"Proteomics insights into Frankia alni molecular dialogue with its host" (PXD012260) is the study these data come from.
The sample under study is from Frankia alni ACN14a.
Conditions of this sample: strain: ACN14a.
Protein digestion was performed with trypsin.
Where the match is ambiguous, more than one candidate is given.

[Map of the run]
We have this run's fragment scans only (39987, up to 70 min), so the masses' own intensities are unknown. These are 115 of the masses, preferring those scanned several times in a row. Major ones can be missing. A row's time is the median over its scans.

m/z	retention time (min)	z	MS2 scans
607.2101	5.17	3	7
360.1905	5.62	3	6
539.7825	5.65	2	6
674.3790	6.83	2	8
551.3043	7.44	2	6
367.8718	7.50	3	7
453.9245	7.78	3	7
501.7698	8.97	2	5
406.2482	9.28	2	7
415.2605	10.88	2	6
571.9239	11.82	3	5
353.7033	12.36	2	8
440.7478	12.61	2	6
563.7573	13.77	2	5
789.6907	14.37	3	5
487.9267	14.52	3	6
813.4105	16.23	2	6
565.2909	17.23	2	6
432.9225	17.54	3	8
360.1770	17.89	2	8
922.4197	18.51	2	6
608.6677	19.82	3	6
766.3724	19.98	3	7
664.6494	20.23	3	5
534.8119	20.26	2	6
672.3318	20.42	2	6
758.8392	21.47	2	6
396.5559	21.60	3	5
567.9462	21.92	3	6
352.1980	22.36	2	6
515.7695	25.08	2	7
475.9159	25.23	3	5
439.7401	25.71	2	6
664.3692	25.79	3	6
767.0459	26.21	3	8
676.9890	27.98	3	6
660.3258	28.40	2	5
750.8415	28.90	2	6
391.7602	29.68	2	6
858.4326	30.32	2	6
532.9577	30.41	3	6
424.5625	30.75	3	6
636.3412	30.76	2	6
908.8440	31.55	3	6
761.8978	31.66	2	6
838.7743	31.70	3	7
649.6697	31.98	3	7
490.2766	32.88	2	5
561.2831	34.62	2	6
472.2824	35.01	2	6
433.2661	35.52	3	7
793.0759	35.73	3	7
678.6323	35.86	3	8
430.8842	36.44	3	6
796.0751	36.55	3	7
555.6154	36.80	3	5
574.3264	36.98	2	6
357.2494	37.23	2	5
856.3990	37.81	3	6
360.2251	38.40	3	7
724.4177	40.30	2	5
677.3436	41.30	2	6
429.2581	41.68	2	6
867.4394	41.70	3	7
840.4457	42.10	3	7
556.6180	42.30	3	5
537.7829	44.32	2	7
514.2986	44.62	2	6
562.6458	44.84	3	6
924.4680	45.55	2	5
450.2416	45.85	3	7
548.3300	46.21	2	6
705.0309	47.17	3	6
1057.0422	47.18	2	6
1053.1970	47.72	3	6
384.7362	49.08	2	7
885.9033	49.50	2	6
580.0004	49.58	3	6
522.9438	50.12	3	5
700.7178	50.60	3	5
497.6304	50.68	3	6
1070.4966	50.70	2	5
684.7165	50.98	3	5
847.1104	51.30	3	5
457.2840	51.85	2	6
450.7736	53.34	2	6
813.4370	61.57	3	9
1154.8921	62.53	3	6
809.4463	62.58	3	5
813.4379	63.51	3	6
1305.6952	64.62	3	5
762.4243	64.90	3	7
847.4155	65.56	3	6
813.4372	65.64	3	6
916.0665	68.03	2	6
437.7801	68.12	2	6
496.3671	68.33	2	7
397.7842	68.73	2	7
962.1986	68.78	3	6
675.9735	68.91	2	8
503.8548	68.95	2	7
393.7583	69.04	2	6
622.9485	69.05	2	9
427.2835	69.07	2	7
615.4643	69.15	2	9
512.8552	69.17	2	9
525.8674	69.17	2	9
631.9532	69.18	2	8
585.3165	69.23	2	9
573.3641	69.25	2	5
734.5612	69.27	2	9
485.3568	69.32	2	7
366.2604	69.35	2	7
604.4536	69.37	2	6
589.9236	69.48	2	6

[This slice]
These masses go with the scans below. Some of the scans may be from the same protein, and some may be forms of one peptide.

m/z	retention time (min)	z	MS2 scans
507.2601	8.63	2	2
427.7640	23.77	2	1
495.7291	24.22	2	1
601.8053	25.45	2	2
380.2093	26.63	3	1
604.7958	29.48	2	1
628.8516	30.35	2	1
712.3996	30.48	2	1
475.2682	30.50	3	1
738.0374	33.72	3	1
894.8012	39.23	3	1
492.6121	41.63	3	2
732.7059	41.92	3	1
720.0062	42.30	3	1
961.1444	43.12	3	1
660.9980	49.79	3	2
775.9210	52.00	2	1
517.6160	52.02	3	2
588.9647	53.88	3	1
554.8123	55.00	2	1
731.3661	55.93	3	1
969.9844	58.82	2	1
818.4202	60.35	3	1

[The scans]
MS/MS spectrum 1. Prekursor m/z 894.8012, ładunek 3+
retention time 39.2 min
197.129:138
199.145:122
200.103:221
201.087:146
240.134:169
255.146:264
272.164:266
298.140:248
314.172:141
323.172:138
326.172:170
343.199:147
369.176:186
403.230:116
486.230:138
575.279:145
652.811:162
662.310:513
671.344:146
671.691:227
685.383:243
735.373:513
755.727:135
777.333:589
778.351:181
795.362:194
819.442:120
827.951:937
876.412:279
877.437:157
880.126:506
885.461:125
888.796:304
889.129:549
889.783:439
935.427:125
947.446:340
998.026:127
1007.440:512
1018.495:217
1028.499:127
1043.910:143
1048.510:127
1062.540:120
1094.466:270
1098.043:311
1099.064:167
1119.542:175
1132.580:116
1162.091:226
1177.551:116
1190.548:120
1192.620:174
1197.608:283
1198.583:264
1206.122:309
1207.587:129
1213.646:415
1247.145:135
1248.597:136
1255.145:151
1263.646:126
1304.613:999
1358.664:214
First choice: TAVAQAELEDRERPGAFHTLAFPR, probability 0.90
Fragment ions: 827.951 y14(2+), 889.129 parent-17(3+), 735.373 b13(2+), 1213.646 y11, 1098.043 y19-17(2+), 1206.122 b22(2+), 888.796 parent-18(3+), 1197.608 b22-17(2+), 272.164 b3, 255.146 y2-17, 685.383 y12(2+), 1162.091 y20-17(2+), 343.199 b4, 671.344 b7, 314.172 internal-AEL, 1247.145 y22-17(2+), 1028.499 b10, 998.026 y17-17(2+), 885.461 y15(2+), 1062.540 y18-17(2+), 819.442 y14-17(2+), 1132.580 b21(2+)

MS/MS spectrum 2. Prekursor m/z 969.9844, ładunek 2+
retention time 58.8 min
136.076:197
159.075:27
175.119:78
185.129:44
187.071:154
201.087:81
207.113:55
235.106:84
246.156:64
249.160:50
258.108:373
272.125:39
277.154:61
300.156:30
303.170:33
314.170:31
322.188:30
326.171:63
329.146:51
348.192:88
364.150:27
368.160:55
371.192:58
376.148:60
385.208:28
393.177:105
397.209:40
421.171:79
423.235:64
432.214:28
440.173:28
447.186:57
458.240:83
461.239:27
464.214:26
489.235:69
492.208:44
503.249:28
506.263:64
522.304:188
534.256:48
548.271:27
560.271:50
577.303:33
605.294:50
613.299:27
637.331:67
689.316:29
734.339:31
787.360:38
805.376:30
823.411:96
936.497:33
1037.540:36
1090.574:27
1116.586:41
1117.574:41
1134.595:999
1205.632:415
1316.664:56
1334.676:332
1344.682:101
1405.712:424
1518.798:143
First choice: GEAYLAEAPTLWDVTFR, probability 0.99
Fragment ions: 1134.595 y9, 1405.712 y12, 1205.632 y10, 258.108 b3, 1334.676 y11, 136.076 Y immonium, 522.304 y4, 187.071 b2, 1518.798 y13, 393.177 a4, 823.411 y6, 348.192 internal-AYL, 235.106 internal-AY, 201.087 internal-EA, 421.171 b4, 175.119 y1, 637.331 y5, 506.263 a5, 423.235 y3, 277.154 internal-YL, 1316.664 y11-18, 207.113 internal-AY-28, 605.294 b6, 249.160 internal-YL-28, 534.256 b5, 185.129 internal-LA, 1116.586 y9-18, 1117.574 y9-17, 272.125 internal-AEA, 787.360 b8-18, 1037.540 y8, 936.497 y7, 314.170 internal-LAE, 734.339 b7, 322.188 y2, 805.376 b8, 385.208 internal-LAEA, 613.299 internal-PTLWD, 364.150 internal-EAY, 159.075 a2

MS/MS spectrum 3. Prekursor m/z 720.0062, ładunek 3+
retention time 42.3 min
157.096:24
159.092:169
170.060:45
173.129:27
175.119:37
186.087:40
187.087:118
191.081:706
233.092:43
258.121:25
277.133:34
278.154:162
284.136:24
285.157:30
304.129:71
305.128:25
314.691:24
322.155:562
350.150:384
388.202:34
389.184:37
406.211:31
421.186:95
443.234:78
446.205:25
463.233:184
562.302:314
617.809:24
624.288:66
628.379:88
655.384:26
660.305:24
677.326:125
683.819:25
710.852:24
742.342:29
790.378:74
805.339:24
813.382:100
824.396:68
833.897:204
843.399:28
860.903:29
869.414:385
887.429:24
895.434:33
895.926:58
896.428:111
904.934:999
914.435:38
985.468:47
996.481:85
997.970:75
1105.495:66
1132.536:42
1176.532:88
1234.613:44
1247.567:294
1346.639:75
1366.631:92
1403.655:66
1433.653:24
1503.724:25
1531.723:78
First choice: YWAASGRPGTDTAFDVGQMK, probability 0.99
Fragment ions: 904.934 y18(2+), 322.155 a2, 869.414 y17(2+), 350.150 b2, 562.302 y5, 833.897 y16(2+), 463.233 y4, 159.092 W immonium, 278.154 y2, 677.326 y6, 896.428 y18-17(2+), 421.186 b3, 1366.631 y13, 996.481 y9, 997.970 y19(2+), 790.378 y15(2+), 824.396 y7, 895.926 y18-18(2+), 186.087 internal-GQ, 389.184 y3-17, 388.202 y3-18, 895.434 y8, 406.211 y3, 285.157 internal-VGQ, 860.903 y17-17(2+), 446.205 y4-17, 683.819 y13(2+), 258.121 internal-WA, 660.305 y6-17, 157.096 internal-VG

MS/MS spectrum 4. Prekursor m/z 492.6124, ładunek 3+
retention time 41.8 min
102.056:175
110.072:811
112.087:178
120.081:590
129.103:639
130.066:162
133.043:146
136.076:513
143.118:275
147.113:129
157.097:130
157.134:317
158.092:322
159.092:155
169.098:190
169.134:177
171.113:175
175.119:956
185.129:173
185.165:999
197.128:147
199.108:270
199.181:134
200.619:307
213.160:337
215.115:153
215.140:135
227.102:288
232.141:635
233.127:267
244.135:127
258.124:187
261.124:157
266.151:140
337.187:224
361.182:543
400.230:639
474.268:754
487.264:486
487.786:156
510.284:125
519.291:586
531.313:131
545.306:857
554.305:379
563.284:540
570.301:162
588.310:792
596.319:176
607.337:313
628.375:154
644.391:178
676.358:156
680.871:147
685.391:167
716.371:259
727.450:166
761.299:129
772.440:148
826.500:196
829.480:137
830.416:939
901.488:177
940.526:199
First choice: LVPEPPAAITSPAGR, probability 0.99
Fragment ions: 185.165 a2, 175.119 y1, 588.310 y6, 400.230 y4, 232.141 y2, 519.291 y11(2+), 563.284 internal-PEPPAA, 487.264 y5, 213.160 b2, 158.092 y1-17, 200.619 y4(2+), 337.187 internal-PPAA, 940.526 y10, 112.087 R-17 immonium, 102.056 E immonium, 570.301 y6-18, 215.115 y2-17, 266.151 internal-PPA, 244.135 y5(2+), 510.284 y11-18(2+)

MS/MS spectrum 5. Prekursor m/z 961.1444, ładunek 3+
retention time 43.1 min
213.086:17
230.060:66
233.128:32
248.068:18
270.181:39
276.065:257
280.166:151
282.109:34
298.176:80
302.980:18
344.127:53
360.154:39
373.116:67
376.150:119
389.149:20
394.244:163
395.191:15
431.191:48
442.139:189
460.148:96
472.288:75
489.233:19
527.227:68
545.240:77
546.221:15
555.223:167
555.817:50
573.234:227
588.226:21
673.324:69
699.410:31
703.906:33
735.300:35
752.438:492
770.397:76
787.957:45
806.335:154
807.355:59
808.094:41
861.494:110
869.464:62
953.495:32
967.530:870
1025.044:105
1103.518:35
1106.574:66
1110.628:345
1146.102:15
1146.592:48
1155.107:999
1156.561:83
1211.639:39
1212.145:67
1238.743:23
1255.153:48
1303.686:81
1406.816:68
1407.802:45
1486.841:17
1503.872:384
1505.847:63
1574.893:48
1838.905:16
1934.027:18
First choice: C[Carbamidomethyl]DPSLPYDPDFAPPAKPGKEQVPISR, probability 0.99
Fragment ions: 1155.107 y21(2+), 967.530 y18(2+), 752.438 y14(2+), 1503.872 y14, 1110.628 y10, 276.065 b2, 573.234 b5, 442.139 b4-18, 555.223 b5-18, 394.244 internal-PPAK, 280.166 internal-PSL-18, 376.150 internal-PYD, 861.494 y16(2+), 1025.044 y19(2+), 460.148 b4, 1303.686 y24(2+), 298.176 internal-PSL, 545.240 a5, 472.288 y4, 673.324 internal-PSLPYD, 1406.816 y13, 1212.145 y22(2+) M+1, 373.116 b3, 1106.574 y20(2+), 869.464 y24(3+), 555.817 y10(2+), 1146.592 y21-17(2+), 1255.153 y23(2+), 1574.893 y15, 431.191 internal-PDFA, 787.957 y15(2+), 360.154 internal-PDF, 1211.639 y22(2+), 735.300 internal-PYDPDF, 703.906 y13(2+), 699.410 y6, 1238.743 y11, 489.233 internal-LPYD, 248.068 a2, 1934.027 y18, 1486.841 y14-17, 213.086 internal-DP, 1146.102 y21-18(2+)

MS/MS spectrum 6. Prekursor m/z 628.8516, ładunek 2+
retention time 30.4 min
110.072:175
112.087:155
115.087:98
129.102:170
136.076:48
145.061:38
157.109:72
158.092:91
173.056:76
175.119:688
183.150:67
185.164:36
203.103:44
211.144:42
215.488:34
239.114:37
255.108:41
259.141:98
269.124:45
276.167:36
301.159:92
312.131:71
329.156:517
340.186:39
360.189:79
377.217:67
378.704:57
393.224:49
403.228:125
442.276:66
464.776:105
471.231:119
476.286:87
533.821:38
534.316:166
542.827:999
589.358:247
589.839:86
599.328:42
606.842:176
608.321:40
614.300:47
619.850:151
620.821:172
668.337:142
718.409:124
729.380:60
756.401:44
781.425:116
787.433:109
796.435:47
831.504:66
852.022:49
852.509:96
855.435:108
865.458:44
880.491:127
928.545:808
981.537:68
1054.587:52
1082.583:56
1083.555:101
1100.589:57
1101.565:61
First choice: GDRPLEIVTTR, probability 0.99
Fragment ions: 542.827 y9(2+), 928.545 y8, 175.119 y1, 329.156 b3, 534.316 y9-17(2+), 112.087 R-17 immonium, 619.850 parent-18(2+), 668.337 b6, 880.491 b8, 718.409 y6, 781.425 b7, 464.776 y8(2+), 259.141 y2-17, 301.159 a3, 158.092 y1-17, 476.286 y4, 360.189 y3-17, 173.056 b2, 157.109 y1-18, 312.131 b3-17, 981.537 b9, 183.150 internal-PL-28, 377.217 y3, 831.504 y7, 1082.583 b10, 1054.587 a10, 203.103 internal-TT, 211.144 internal-PL, 340.186 internal-PLE, 145.061 a2, 533.821 y9-18(2+), 276.167 y2

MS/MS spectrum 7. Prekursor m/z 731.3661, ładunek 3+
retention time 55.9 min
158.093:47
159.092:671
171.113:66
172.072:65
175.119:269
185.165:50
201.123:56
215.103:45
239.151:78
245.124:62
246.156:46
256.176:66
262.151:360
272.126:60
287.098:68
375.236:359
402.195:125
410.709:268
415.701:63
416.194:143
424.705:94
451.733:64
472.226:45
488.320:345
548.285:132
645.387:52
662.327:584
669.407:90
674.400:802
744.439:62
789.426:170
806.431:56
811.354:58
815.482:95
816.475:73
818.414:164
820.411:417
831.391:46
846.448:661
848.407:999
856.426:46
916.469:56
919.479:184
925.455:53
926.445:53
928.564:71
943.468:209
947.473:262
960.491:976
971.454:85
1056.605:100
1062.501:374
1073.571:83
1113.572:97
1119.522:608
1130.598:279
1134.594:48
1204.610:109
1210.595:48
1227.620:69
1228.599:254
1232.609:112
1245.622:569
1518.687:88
First choice: VRYENWVDGLNGDWLISR, probability 0.99
Fragment ions: 848.407 b6, 960.491 y8, 674.400 y5, 159.092 W immonium, 846.448 y7, 1119.522 b9, 662.327 b5, 1245.622 y11, 820.411 a6, 1062.501 b8, 262.151 y2, 375.236 y3, 488.320 y4, 1130.598 y10, 175.119 y1, 947.473 b7, 1228.599 y11-17, 943.468 y8-17, 919.479 a7, 789.426 y6, 416.194 b6-17(2+), 548.285 b4, 1232.609 b10, 1204.610 a10, 1113.572 y10-17, 424.705 b6(2+), 1518.687 b13, 1073.571 y9, 239.151 b2-17, 1227.620 y11-18, 287.098 internal-NGD, 171.113 internal-GL, 256.176 b2, 172.072 internal-NG, 415.701 b6-18(2+), 245.124 y2-17, 272.126 internal-VDG, 201.123 internal-IS, 158.093 y1-17, 215.103 internal-VD

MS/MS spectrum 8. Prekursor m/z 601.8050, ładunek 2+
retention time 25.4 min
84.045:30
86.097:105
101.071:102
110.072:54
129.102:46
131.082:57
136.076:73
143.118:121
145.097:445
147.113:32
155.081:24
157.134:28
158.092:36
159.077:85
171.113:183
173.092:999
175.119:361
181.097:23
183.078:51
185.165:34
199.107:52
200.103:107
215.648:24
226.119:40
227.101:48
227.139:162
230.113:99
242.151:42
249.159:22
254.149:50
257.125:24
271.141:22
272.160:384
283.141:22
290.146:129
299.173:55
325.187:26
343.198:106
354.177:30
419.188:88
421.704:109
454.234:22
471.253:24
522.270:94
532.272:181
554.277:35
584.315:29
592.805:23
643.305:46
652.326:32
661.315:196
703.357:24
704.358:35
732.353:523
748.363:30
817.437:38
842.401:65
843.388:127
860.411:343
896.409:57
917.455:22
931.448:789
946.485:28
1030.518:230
First choice: TAVAQAELEDR, probability 0.99
Fragment ions: 173.092 b2, 931.448 y8, 732.353 y6, 145.097 a2, 272.160 b3, 175.119 y1, 860.411 y7, 1030.518 y9, 661.315 y5, 171.113 internal-AV, 532.272 y4, 290.146 y2, 843.388 y7-17, 143.118 internal-AV-28, 421.704 y7-18(2+), 200.103 internal-AQ, 343.198 b4, 86.097 L/I immonium, 101.071 Q immonium, 419.188 y3, 842.401 y7-18, 299.173 internal-VAQ, 254.149 b3-18, 643.305 y5-18, 242.151 internal-AVA, 158.092 y1-17, 84.045 E-18 immonium, 325.187 b4-18, 155.081 b2-18, 471.253 b5, 271.141 internal-AQA, 454.234 b5-17

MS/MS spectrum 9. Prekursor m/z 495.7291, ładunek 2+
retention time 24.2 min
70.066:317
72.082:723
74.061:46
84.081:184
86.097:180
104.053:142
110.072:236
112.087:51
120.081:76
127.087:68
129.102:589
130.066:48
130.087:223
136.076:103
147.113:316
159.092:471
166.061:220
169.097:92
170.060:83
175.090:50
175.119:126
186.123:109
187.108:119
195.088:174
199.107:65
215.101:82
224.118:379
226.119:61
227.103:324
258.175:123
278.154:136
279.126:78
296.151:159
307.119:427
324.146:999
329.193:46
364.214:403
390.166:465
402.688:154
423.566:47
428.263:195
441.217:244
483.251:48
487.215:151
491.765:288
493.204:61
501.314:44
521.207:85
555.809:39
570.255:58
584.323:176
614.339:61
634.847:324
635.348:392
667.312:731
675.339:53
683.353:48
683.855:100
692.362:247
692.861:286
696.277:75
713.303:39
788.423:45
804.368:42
First choice: WHPEYMK, probability 0.99
Fragment ions: 324.146 b2, 667.312 y5, 129.102 y1-18, 159.092 W immonium, 390.166 internal-PEY, 70.066 P immonium, 147.113 y1, 441.217 y3, 110.072 H immonium, 130.087 y1-17, 84.081 K-17 immonium, 296.151 a2, 402.688 y6(2+), 487.215 parent-17(2+), 104.053 M immonium, 278.154 y2, 136.076 Y immonium, 521.207 internal-PEYM, 570.255 y4, 804.368 y6, 713.303 b5

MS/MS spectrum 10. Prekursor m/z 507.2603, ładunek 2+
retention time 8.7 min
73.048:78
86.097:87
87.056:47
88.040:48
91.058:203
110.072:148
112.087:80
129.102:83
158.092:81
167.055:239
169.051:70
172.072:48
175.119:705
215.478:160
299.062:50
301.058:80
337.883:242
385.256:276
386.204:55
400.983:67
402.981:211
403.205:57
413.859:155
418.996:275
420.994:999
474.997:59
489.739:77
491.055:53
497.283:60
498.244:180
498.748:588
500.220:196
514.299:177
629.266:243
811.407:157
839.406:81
First choice: NGGRDEPLR, probability 0.99
Fragment ions: 175.119 y1, 498.748 parent-17(2+), 385.256 y3, 629.266 b6, 500.220 b5, 514.299 y4, 811.407 a8, 86.097 L/I immonium, 839.406 b8, 158.092 y1-17, 112.087 R-17 immonium, 88.040 D immonium, 172.072 b2, 87.056 a1

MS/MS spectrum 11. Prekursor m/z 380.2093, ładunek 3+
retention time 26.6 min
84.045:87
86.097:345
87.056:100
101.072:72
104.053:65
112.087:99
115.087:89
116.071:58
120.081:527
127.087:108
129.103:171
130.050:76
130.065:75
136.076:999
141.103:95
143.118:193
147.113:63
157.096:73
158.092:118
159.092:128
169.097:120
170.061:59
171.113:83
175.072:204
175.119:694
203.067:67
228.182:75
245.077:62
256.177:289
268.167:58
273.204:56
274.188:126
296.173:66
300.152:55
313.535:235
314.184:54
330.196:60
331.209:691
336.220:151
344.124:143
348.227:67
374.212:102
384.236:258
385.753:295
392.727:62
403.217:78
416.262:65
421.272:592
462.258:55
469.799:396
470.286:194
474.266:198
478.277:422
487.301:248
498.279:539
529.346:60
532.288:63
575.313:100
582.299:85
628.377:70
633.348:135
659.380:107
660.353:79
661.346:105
First choice: RVQNYFGVR, probability 0.99
Fragment ions: 136.076 Y immonium, 175.119 y1, 331.209 y3, 498.279 b4, 120.081 F immonium, 478.277 y4, 256.177 b2, 384.236 b3, 470.286 a4, 129.103 internal-GV-28, 633.348 a5, 274.188 y2, 158.092 y1-17, 661.346 b5, 87.056 N immonium, 112.087 R-17 immonium, 84.045 Q-17 immonium, 228.182 a2, 157.096 internal-GV, 101.072 Q immonium, 314.184 y3-17

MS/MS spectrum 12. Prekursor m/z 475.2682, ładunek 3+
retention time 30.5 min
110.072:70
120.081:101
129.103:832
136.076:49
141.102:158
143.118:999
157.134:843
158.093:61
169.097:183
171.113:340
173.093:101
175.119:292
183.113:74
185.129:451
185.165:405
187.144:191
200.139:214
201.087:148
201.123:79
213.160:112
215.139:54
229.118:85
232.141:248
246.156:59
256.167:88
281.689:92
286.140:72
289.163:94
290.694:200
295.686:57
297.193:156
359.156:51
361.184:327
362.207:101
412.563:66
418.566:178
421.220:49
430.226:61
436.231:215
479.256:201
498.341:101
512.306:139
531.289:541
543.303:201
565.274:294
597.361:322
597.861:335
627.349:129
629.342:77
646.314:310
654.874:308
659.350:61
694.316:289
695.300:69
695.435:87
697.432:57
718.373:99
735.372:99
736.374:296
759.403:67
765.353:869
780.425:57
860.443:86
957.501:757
First choice: AVPAKPTLDGIEGR, probability 0.99
Fragment ions: 143.118 a2, 957.501 y9, 531.289 y5, 171.113 b2, 361.184 y3, 646.314 y6, 175.119 y1, 232.141 y2, 543.303 y10(2+), 479.256 y9(2+), 418.566 y12(3+), 297.193 internal-PAK, 627.349 y12(2+), 860.443 y8, 286.140 internal-LDG, 759.403 y7, 158.093 y1-17
Likely also present: ALAEEFGGR [z=2] - 185.129 b2, 256.167 b3, 289.163 y3, 436.231 y4, 565.274 y5, 694.316 y6, 765.353 y7

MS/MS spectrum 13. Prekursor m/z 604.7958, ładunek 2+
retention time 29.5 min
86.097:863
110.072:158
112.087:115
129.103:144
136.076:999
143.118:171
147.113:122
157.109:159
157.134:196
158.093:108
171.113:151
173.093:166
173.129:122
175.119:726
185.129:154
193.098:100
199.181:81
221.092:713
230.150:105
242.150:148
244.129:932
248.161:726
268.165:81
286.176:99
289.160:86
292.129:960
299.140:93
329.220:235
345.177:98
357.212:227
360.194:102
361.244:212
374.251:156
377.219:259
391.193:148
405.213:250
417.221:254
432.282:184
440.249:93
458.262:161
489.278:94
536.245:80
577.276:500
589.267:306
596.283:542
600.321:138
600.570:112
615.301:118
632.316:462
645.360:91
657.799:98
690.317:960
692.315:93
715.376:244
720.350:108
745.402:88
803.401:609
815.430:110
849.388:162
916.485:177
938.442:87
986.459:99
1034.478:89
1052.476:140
First choice: RNFVDLC[Carbamidomethyl]ER, probability 0.99
Fragment ions: 86.097 L/I immonium, 175.119 y1, 596.283 parent-17(2+), 577.276 y4, 632.316 b5, 157.109 y1-18, 1052.476 y8, 112.087 R-17 immonium, 158.093 y1-17, 1034.478 b8, 745.402 b6, 938.442 y7

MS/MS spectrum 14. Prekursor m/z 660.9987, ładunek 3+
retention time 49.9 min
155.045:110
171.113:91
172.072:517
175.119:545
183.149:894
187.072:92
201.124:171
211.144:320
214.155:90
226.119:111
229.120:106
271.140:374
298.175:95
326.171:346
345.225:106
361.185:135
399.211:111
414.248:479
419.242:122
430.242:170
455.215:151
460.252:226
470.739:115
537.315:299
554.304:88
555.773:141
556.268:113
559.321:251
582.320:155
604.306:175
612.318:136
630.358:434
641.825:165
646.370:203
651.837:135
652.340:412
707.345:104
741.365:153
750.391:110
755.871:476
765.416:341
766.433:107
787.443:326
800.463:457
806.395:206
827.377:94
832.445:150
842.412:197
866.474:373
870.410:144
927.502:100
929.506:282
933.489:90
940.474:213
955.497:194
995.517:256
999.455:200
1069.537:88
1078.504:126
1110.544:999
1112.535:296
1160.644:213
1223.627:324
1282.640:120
First choice: GNVVTPMGLLEEHGSDAVR, probability 0.99
Fragment ions: 175.119 y1, 172.072 b2, 755.871 y14(2+), 271.140 b3, 1112.535 y10, 460.252 y4, 806.395 y15(2+), 999.455 y9, 604.306 y6, 641.825 y12(2+), 741.365 y7, 870.410 y8, 1282.640 y12, 155.045 b2-17, 345.225 y3, 707.345 y13(2+), 298.175 internal-VTP

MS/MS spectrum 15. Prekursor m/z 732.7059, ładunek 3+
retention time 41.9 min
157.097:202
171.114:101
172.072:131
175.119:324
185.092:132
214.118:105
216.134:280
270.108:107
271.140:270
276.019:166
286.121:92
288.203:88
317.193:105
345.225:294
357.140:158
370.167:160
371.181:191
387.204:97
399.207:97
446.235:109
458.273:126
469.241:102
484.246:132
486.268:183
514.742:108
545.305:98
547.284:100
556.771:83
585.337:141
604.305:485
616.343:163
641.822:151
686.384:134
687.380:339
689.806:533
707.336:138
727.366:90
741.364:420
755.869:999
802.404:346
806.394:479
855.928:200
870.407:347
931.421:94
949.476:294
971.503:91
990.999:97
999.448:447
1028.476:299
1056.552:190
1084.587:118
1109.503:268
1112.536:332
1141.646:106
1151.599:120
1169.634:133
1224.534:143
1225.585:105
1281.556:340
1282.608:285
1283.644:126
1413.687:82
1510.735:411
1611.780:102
Compared with scan 14, the neutral mass is about 215.12 Da heavier. Recurring here: scan 14's y6, y7, y8, y9, y10, y12(2+), y14(2+) and y15(2+). Moved by the same mass: that scan's b3 to 486.268 (b5 here).
First choice: SKGNVVTPMGLLEEHGSDAVR, probability 0.99
Fragment ions: 755.869 y14(2+), 604.305 y6, 806.394 y15(2+), 999.448 y9, 741.364 y7, 1510.735 y14, 870.407 y8, 1112.536 y10, 175.119 y1, 345.225 y3, 216.134 b2, 271.140 internal-GNV, 855.928 y16(2+), 486.268 b5, 641.822 y12(2+), 585.337 b6, 686.384 b7, 172.072 internal-GN, 458.273 a5, 1084.587 b11, 214.118 internal-NV, 1611.780 y15, 469.241 b5-17, 171.114 internal-GL, 547.284 y5, 399.207 internal-PMGL, 990.999 y19(2+), 286.121 internal-PMG, 971.503 b10, 556.771 y10(2+), 1413.687 y13
Likely also present: SPGDC[Carbamidomethyl]FDAAVEAAR [z=2] - 185.092 b2, 317.193 y3, 357.140 b4, 446.235 y4, 545.305 y5, 616.343 y6, 687.380 y7, 802.404 y8, 949.476 y9, 1109.503 y10, 1224.534 y11, 1281.556 y12

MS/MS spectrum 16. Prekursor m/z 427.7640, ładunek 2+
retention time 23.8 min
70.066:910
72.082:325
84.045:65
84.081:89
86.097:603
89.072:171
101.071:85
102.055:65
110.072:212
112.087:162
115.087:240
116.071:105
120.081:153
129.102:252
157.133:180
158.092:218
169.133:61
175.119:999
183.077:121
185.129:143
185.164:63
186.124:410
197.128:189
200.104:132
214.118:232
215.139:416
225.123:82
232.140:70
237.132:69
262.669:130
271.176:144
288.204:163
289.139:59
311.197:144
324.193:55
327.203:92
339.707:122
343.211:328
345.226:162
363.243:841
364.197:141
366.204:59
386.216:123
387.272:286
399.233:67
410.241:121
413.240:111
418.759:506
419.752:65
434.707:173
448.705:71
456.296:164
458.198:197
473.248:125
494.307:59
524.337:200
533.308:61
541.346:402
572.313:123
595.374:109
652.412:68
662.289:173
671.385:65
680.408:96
First choice: ELRLPAR, probability 0.95
Fragment ions: 175.119 y1, 70.066 P immonium, 363.243 y6(2+), 86.097 L/I immonium, 418.759 parent-18(2+), 215.139 a2, 343.211 y3, 158.092 y1-17, 456.296 y4, 112.087 R-17 immonium, 595.374 y5-17, 680.408 b6, 225.123 b2-18, 652.412 a6, 399.233 b3, 102.055 a1, 84.045 E-18 immonium, 494.307 b4-18

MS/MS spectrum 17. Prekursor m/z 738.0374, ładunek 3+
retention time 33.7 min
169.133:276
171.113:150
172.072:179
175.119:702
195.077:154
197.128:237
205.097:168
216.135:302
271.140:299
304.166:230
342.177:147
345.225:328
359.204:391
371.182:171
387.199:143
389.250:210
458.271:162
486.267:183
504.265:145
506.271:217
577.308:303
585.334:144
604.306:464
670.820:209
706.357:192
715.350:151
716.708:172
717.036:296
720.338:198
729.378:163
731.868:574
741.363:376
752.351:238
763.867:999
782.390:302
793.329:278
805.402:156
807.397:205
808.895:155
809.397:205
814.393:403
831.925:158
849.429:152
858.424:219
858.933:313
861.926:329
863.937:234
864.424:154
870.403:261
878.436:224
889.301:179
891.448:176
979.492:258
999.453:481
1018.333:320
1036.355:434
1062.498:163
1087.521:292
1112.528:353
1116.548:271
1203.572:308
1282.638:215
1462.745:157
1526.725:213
Compared with scan 15, the neutral mass is about 15.99 Da heavier. Shared peaks include scan 15's b6, y1, y3, y6, y7, y8, y9 and y10. Moved by the same mass, divided by the ion's charge: that scan's y14 to 1526.725, y14(2+) to 763.867, y15(2+) to 814.393.
First choice: SKGNVVTPM[Oxidation]GLLEEHGSDAVR, probability 0.99
Fragment ions: 763.867 y14(2+), 175.119 y1, 731.868 y14-64(2+), 999.453 y9, 604.306 y6, 814.393 y15(2+), 359.204 a4, 741.363 y7, 1112.528 y10, 345.225 y3, 216.135 b2, 782.390 y15-64(2+), 271.140 internal-GNV, 717.036 parent-64(3+) M+1, 870.403 y8, 1282.638 y12, 1526.725 y14, 486.267 b5, 716.708 parent-64(3+), 371.182 y7(2+), 458.271 a5, 715.350 y13(2+), 585.334 b6, 387.199 b4

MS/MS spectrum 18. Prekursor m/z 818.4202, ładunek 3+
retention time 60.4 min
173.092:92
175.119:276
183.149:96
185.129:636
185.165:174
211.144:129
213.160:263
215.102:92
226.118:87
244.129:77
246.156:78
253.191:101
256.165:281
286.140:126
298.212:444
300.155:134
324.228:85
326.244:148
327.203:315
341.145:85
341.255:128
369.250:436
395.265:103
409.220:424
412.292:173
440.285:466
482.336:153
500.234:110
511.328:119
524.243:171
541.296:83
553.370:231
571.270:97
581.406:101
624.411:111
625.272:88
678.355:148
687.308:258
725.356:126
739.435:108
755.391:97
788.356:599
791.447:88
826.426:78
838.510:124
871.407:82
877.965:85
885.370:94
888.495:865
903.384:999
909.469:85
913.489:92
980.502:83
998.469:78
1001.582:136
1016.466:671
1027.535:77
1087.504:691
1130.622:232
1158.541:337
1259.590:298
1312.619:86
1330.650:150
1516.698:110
First choice: ALLAALADVVDAATAALDTYDYAR, probability 0.99
Fragment ions: 903.384 y7, 1087.504 y9, 1016.466 y8, 185.129 b2, 788.356 y6, 440.285 b5, 298.212 b3, 369.250 b4, 409.220 y3, 1158.541 y10, 327.203 internal-AALA, 1259.590 y11, 256.165 internal-LAA, 175.119 y1, 687.308 y5, 553.370 b6, 412.292 a5, 524.243 y4, 300.155 internal-LAD, 341.255 a4, 286.140 internal-ADV, 838.510 b9, 624.411 b7, 1516.698 y14, 739.435 b8, 885.370 y7-18, 173.092 internal-AT, 215.102 internal-DV, 226.118 internal-AAT-18, 1312.619 y12-18, 246.156 y2, 244.129 internal-AAT
Likely also present: LVLVGVPDPTMTVELPLAEVFGR [z=3] - 213.160 b2, 326.244 b3, 482.336 b5, 581.406 b6, 678.355 y6, 888.495 y8, 1001.582 y9, 1130.622 y10

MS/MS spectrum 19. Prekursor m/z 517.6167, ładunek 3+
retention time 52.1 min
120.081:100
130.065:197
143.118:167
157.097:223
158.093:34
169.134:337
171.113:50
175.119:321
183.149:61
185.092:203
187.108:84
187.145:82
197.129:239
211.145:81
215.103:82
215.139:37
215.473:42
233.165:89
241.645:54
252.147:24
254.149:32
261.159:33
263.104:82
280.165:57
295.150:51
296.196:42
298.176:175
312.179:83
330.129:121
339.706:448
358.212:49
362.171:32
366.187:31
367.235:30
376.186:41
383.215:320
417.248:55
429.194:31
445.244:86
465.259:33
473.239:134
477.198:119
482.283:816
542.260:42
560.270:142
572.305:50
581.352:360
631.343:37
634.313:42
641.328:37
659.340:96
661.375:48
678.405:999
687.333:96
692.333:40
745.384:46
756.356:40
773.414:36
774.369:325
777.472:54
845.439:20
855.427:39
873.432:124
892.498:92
First choice: SPLFDVDVPVVAHR, probability 0.95
Fragment ions: 678.405 y6, 482.283 y4, 339.706 y6(2+), 581.352 y5, 169.134 internal-VP-28, 774.369 b7, 175.119 y1, 383.215 y3, 197.129 internal-VP, 157.097 a2, 185.092 b2, 298.176 b3, 143.118 internal-VA-28, 560.270 b5, 473.239 internal-PLFD, 873.432 b8, 330.129 internal-DVD, 477.198 internal-FDVD, 120.081 F immonium, 687.333 internal-PLFDVD, 659.340 b6, 892.498 y8, 233.165 internal-LF-28, 445.244 b4, 187.108 internal-DV-28, 312.179 y2, 263.104 internal-FD, 215.103 internal-DV, 211.145 internal-PL, 183.149 internal-PL-28, 280.165 b3-18, 417.248 a4, 777.472 y7, 241.645 y4(2+), 295.150 y2-17, 572.305 internal-PLFDV, 171.113 internal-VA, 358.212 internal-PLF, 661.375 y6-17, 542.260 b5-18, 296.196 internal-VPV, 376.186 internal-LFD, 756.356 b7-18, 855.427 b8-18, 641.328 b6-18, 631.343 a6, 158.093 y1-17, 261.159 internal-LF, 465.259 y4-17, 362.171 internal-FDV, 366.187 y3-17, 367.235 internal-PVVA, 845.439 a8

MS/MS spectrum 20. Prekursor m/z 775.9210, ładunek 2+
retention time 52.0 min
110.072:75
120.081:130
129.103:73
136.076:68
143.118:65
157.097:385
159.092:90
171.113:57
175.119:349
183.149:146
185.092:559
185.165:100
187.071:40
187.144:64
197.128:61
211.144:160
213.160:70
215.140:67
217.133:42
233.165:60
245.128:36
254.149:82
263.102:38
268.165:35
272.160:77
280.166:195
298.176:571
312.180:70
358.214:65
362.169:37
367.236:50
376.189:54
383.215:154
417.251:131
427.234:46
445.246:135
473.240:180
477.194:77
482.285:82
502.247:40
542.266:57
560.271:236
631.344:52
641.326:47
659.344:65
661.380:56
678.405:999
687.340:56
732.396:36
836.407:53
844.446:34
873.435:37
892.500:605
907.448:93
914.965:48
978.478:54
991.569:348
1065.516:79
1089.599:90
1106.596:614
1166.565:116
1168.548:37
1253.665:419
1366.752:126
The same neutral mass as scan 19, at another charge and at about the same time. The peaks in common include that scan's b6, b8, y1, y2, y3, y4, y6 and y8.
First choice: SPLFDVDVPVVAHR, probability 0.99
Fragment ions: 678.405 y6, 1106.596 y10, 892.500 y8, 298.176 b3, 185.092 b2, 1253.665 y11, 157.097 a2, 175.119 y1, 991.569 y9, 560.271 b5, 280.166 b3-18, 473.240 internal-PLFD, 211.144 internal-PL, 383.215 y3, 183.149 internal-PL-28, 445.246 b4, 417.251 a4, 120.081 F immonium, 1366.752 y12, 482.285 y4, 110.072 H immonium, 312.180 y2, 659.344 b6, 358.214 internal-PLF, 197.128 internal-VP, 542.266 b5-18, 687.340 internal-PLFDVD, 661.380 y6-17, 376.189 internal-LFD, 631.344 a6, 367.236 internal-PVVA, 641.326 b6-18, 427.234 b4-18, 263.102 internal-FD, 362.169 internal-FDV, 873.435 b8
Likely also present: GITITSAATTC[Carbamidomethyl]IWR [z=2] - 171.113 b2, 272.160 b3, 836.407 y6, 907.448 y7, 978.478 y8, 1065.516 y9, 1166.565 y10

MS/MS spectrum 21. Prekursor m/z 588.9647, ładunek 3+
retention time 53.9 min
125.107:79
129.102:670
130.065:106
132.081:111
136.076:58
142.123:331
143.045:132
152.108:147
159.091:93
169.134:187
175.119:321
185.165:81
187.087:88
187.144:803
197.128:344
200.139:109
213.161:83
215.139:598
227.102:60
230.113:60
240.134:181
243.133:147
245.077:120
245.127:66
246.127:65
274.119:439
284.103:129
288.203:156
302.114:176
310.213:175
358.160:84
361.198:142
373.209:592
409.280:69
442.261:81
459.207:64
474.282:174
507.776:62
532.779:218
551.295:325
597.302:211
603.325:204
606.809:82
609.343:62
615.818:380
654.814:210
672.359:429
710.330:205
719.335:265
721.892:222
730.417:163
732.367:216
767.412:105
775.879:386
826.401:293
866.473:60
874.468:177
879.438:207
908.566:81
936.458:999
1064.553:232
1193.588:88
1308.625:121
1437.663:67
First choice: LTLEDEKGFEELWR, probability 0.99
Fragment ions: 936.458 y7, 187.144 a2, 215.139 b2, 775.879 y12(2+), 197.128 b2-18, 175.119 y1, 826.401 y13(2+), 719.335 y11(2+), 1064.553 y8, 532.779 y8(2+), 732.367 y5, 597.302 y9(2+), 654.814 y10(2+), 879.438 y6, 710.330 y11-18(2+), 603.325 y4, 310.213 b3-18, 474.282 y3, 243.133 internal-LE, 361.198 y2, 1308.625 y10, 245.077 internal-ED, 159.091 W immonium, 1193.588 y9, 358.160 internal-LED, 1437.663 y11, 459.207 internal-TLED

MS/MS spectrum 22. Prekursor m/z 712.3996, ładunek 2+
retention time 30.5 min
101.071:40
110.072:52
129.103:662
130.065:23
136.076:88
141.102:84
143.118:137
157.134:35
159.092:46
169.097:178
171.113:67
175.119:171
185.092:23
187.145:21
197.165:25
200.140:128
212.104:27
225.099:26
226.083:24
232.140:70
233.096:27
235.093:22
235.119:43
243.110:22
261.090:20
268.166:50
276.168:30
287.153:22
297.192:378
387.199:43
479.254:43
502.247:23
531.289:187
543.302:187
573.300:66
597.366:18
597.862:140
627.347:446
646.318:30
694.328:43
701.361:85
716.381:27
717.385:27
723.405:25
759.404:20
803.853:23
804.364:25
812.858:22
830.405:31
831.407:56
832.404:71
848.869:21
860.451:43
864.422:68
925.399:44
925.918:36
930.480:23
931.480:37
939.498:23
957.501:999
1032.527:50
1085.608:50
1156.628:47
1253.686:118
The same neutral mass as scan 12, in a different charge state and at about the same time. Shared peaks include that scan's y5, y6, y7, y8, y9, y9(2+), y10(2+) and y12(2+).
First choice: AVPAKPTLDGIEGR, probability 0.99
Fragment ions: 957.501 y9, 627.347 y12(2+), 297.192 internal-PAK, 531.289 y5, 543.302 y10(2+), 169.097 internal-PA, 175.119 y1, 143.118 a2, 200.140 internal-AK, 1253.686 y12, 141.102 internal-PA-28, 232.140 y2, 171.113 b2, 268.166 b3, 1156.628 y11, 860.451 y8, 479.254 y9(2+), 646.318 y6, 939.498 y9-18, 759.404 y7

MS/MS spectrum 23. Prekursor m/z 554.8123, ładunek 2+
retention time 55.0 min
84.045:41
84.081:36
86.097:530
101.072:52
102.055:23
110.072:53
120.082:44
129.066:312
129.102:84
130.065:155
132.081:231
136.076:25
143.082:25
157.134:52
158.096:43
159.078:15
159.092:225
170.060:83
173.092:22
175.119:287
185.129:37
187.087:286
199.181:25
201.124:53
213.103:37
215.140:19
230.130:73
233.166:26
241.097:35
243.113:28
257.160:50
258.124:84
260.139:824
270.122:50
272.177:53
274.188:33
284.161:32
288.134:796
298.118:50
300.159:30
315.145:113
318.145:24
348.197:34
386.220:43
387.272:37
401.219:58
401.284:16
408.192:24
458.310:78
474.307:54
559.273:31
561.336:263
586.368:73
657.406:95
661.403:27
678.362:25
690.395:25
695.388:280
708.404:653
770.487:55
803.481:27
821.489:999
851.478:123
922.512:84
First choice: TWLFSTVVR, probability 0.99
Fragment ions: 821.489 y7, 260.139 a2, 288.134 b2, 708.404 y6, 86.097 L/I immonium, 175.119 y1, 561.336 y5, 159.092 W immonium, 401.219 b3, 474.307 y4, 201.124 internal-TV, 257.160 y2-17, 270.122 b2-18, 120.082 F immonium, 274.188 y2, 803.481 y7-18, 690.395 y6-18
Likely also present: WAGVPFYLR [z=2] - 258.124 b2, 315.145 b3, 695.388 y5, 851.478 y7, 922.512 y8

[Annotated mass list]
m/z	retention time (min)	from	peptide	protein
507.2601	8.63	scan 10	NGGRDEPLR	valS
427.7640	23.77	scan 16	ELRLPAR	valS
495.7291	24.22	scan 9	WHPEYMK	valS
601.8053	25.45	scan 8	TAVAQAELEDR	valS
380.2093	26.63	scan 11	RVQNYFGVR	valS
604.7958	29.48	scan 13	RNFVDLC[Carbamidomethyl]ER	valS
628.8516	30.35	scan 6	GDRPLEIVTTR	valS
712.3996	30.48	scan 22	AVPAKPTLDGIEGR	valS
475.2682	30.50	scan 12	AVPAKPTLDGIEGR	valS
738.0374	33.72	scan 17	SKGNVVTPM[Oxidation]GLLEEHGSDAVR	valS
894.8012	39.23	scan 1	TAVAQAELEDRERPGAFHTLAFPR	valS
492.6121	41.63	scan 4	LVPEPPAAITSPAGR	valS
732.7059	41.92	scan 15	SKGNVVTPMGLLEEHGSDAVR	valS
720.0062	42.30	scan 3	YWAASGRPGTDTAFDVGQMK	valS
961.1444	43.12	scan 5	C[Carbamidomethyl]DPSLPYDPDFAPPAKPGKEQVPISR	valS
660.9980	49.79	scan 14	GNVVTPMGLLEEHGSDAVR	valS
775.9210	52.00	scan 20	SPLFDVDVPVVAHR	valS
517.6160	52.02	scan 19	SPLFDVDVPVVAHR	valS
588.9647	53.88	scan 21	LTLEDEKGFEELWR	valS
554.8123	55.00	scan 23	TWLFSTVVR	valS
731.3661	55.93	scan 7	VRYENWVDGLNGDWLISR	valS
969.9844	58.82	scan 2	GEAYLAEAPTLWDVTFR	valS
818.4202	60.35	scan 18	ALLAALADVVDAATAALDTYDYAR	valS

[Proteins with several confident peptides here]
- Scans 1, 2, 3, 4, 5, 6, 7, 8, 9, 10, 11, 12, 13, 14, 15, 16, 17, 18, 19, 20, 21, 22 and 23: 20 peptides of Valine--tRNA ligase (valS, Q0RP11). These scans cover residues 21-34, 111-168, 202-242, 283-296, 323-329, 338-352, 397-407, 413-421, 433-457, 561-569, 599-639 and 717-740 of its 906 residues.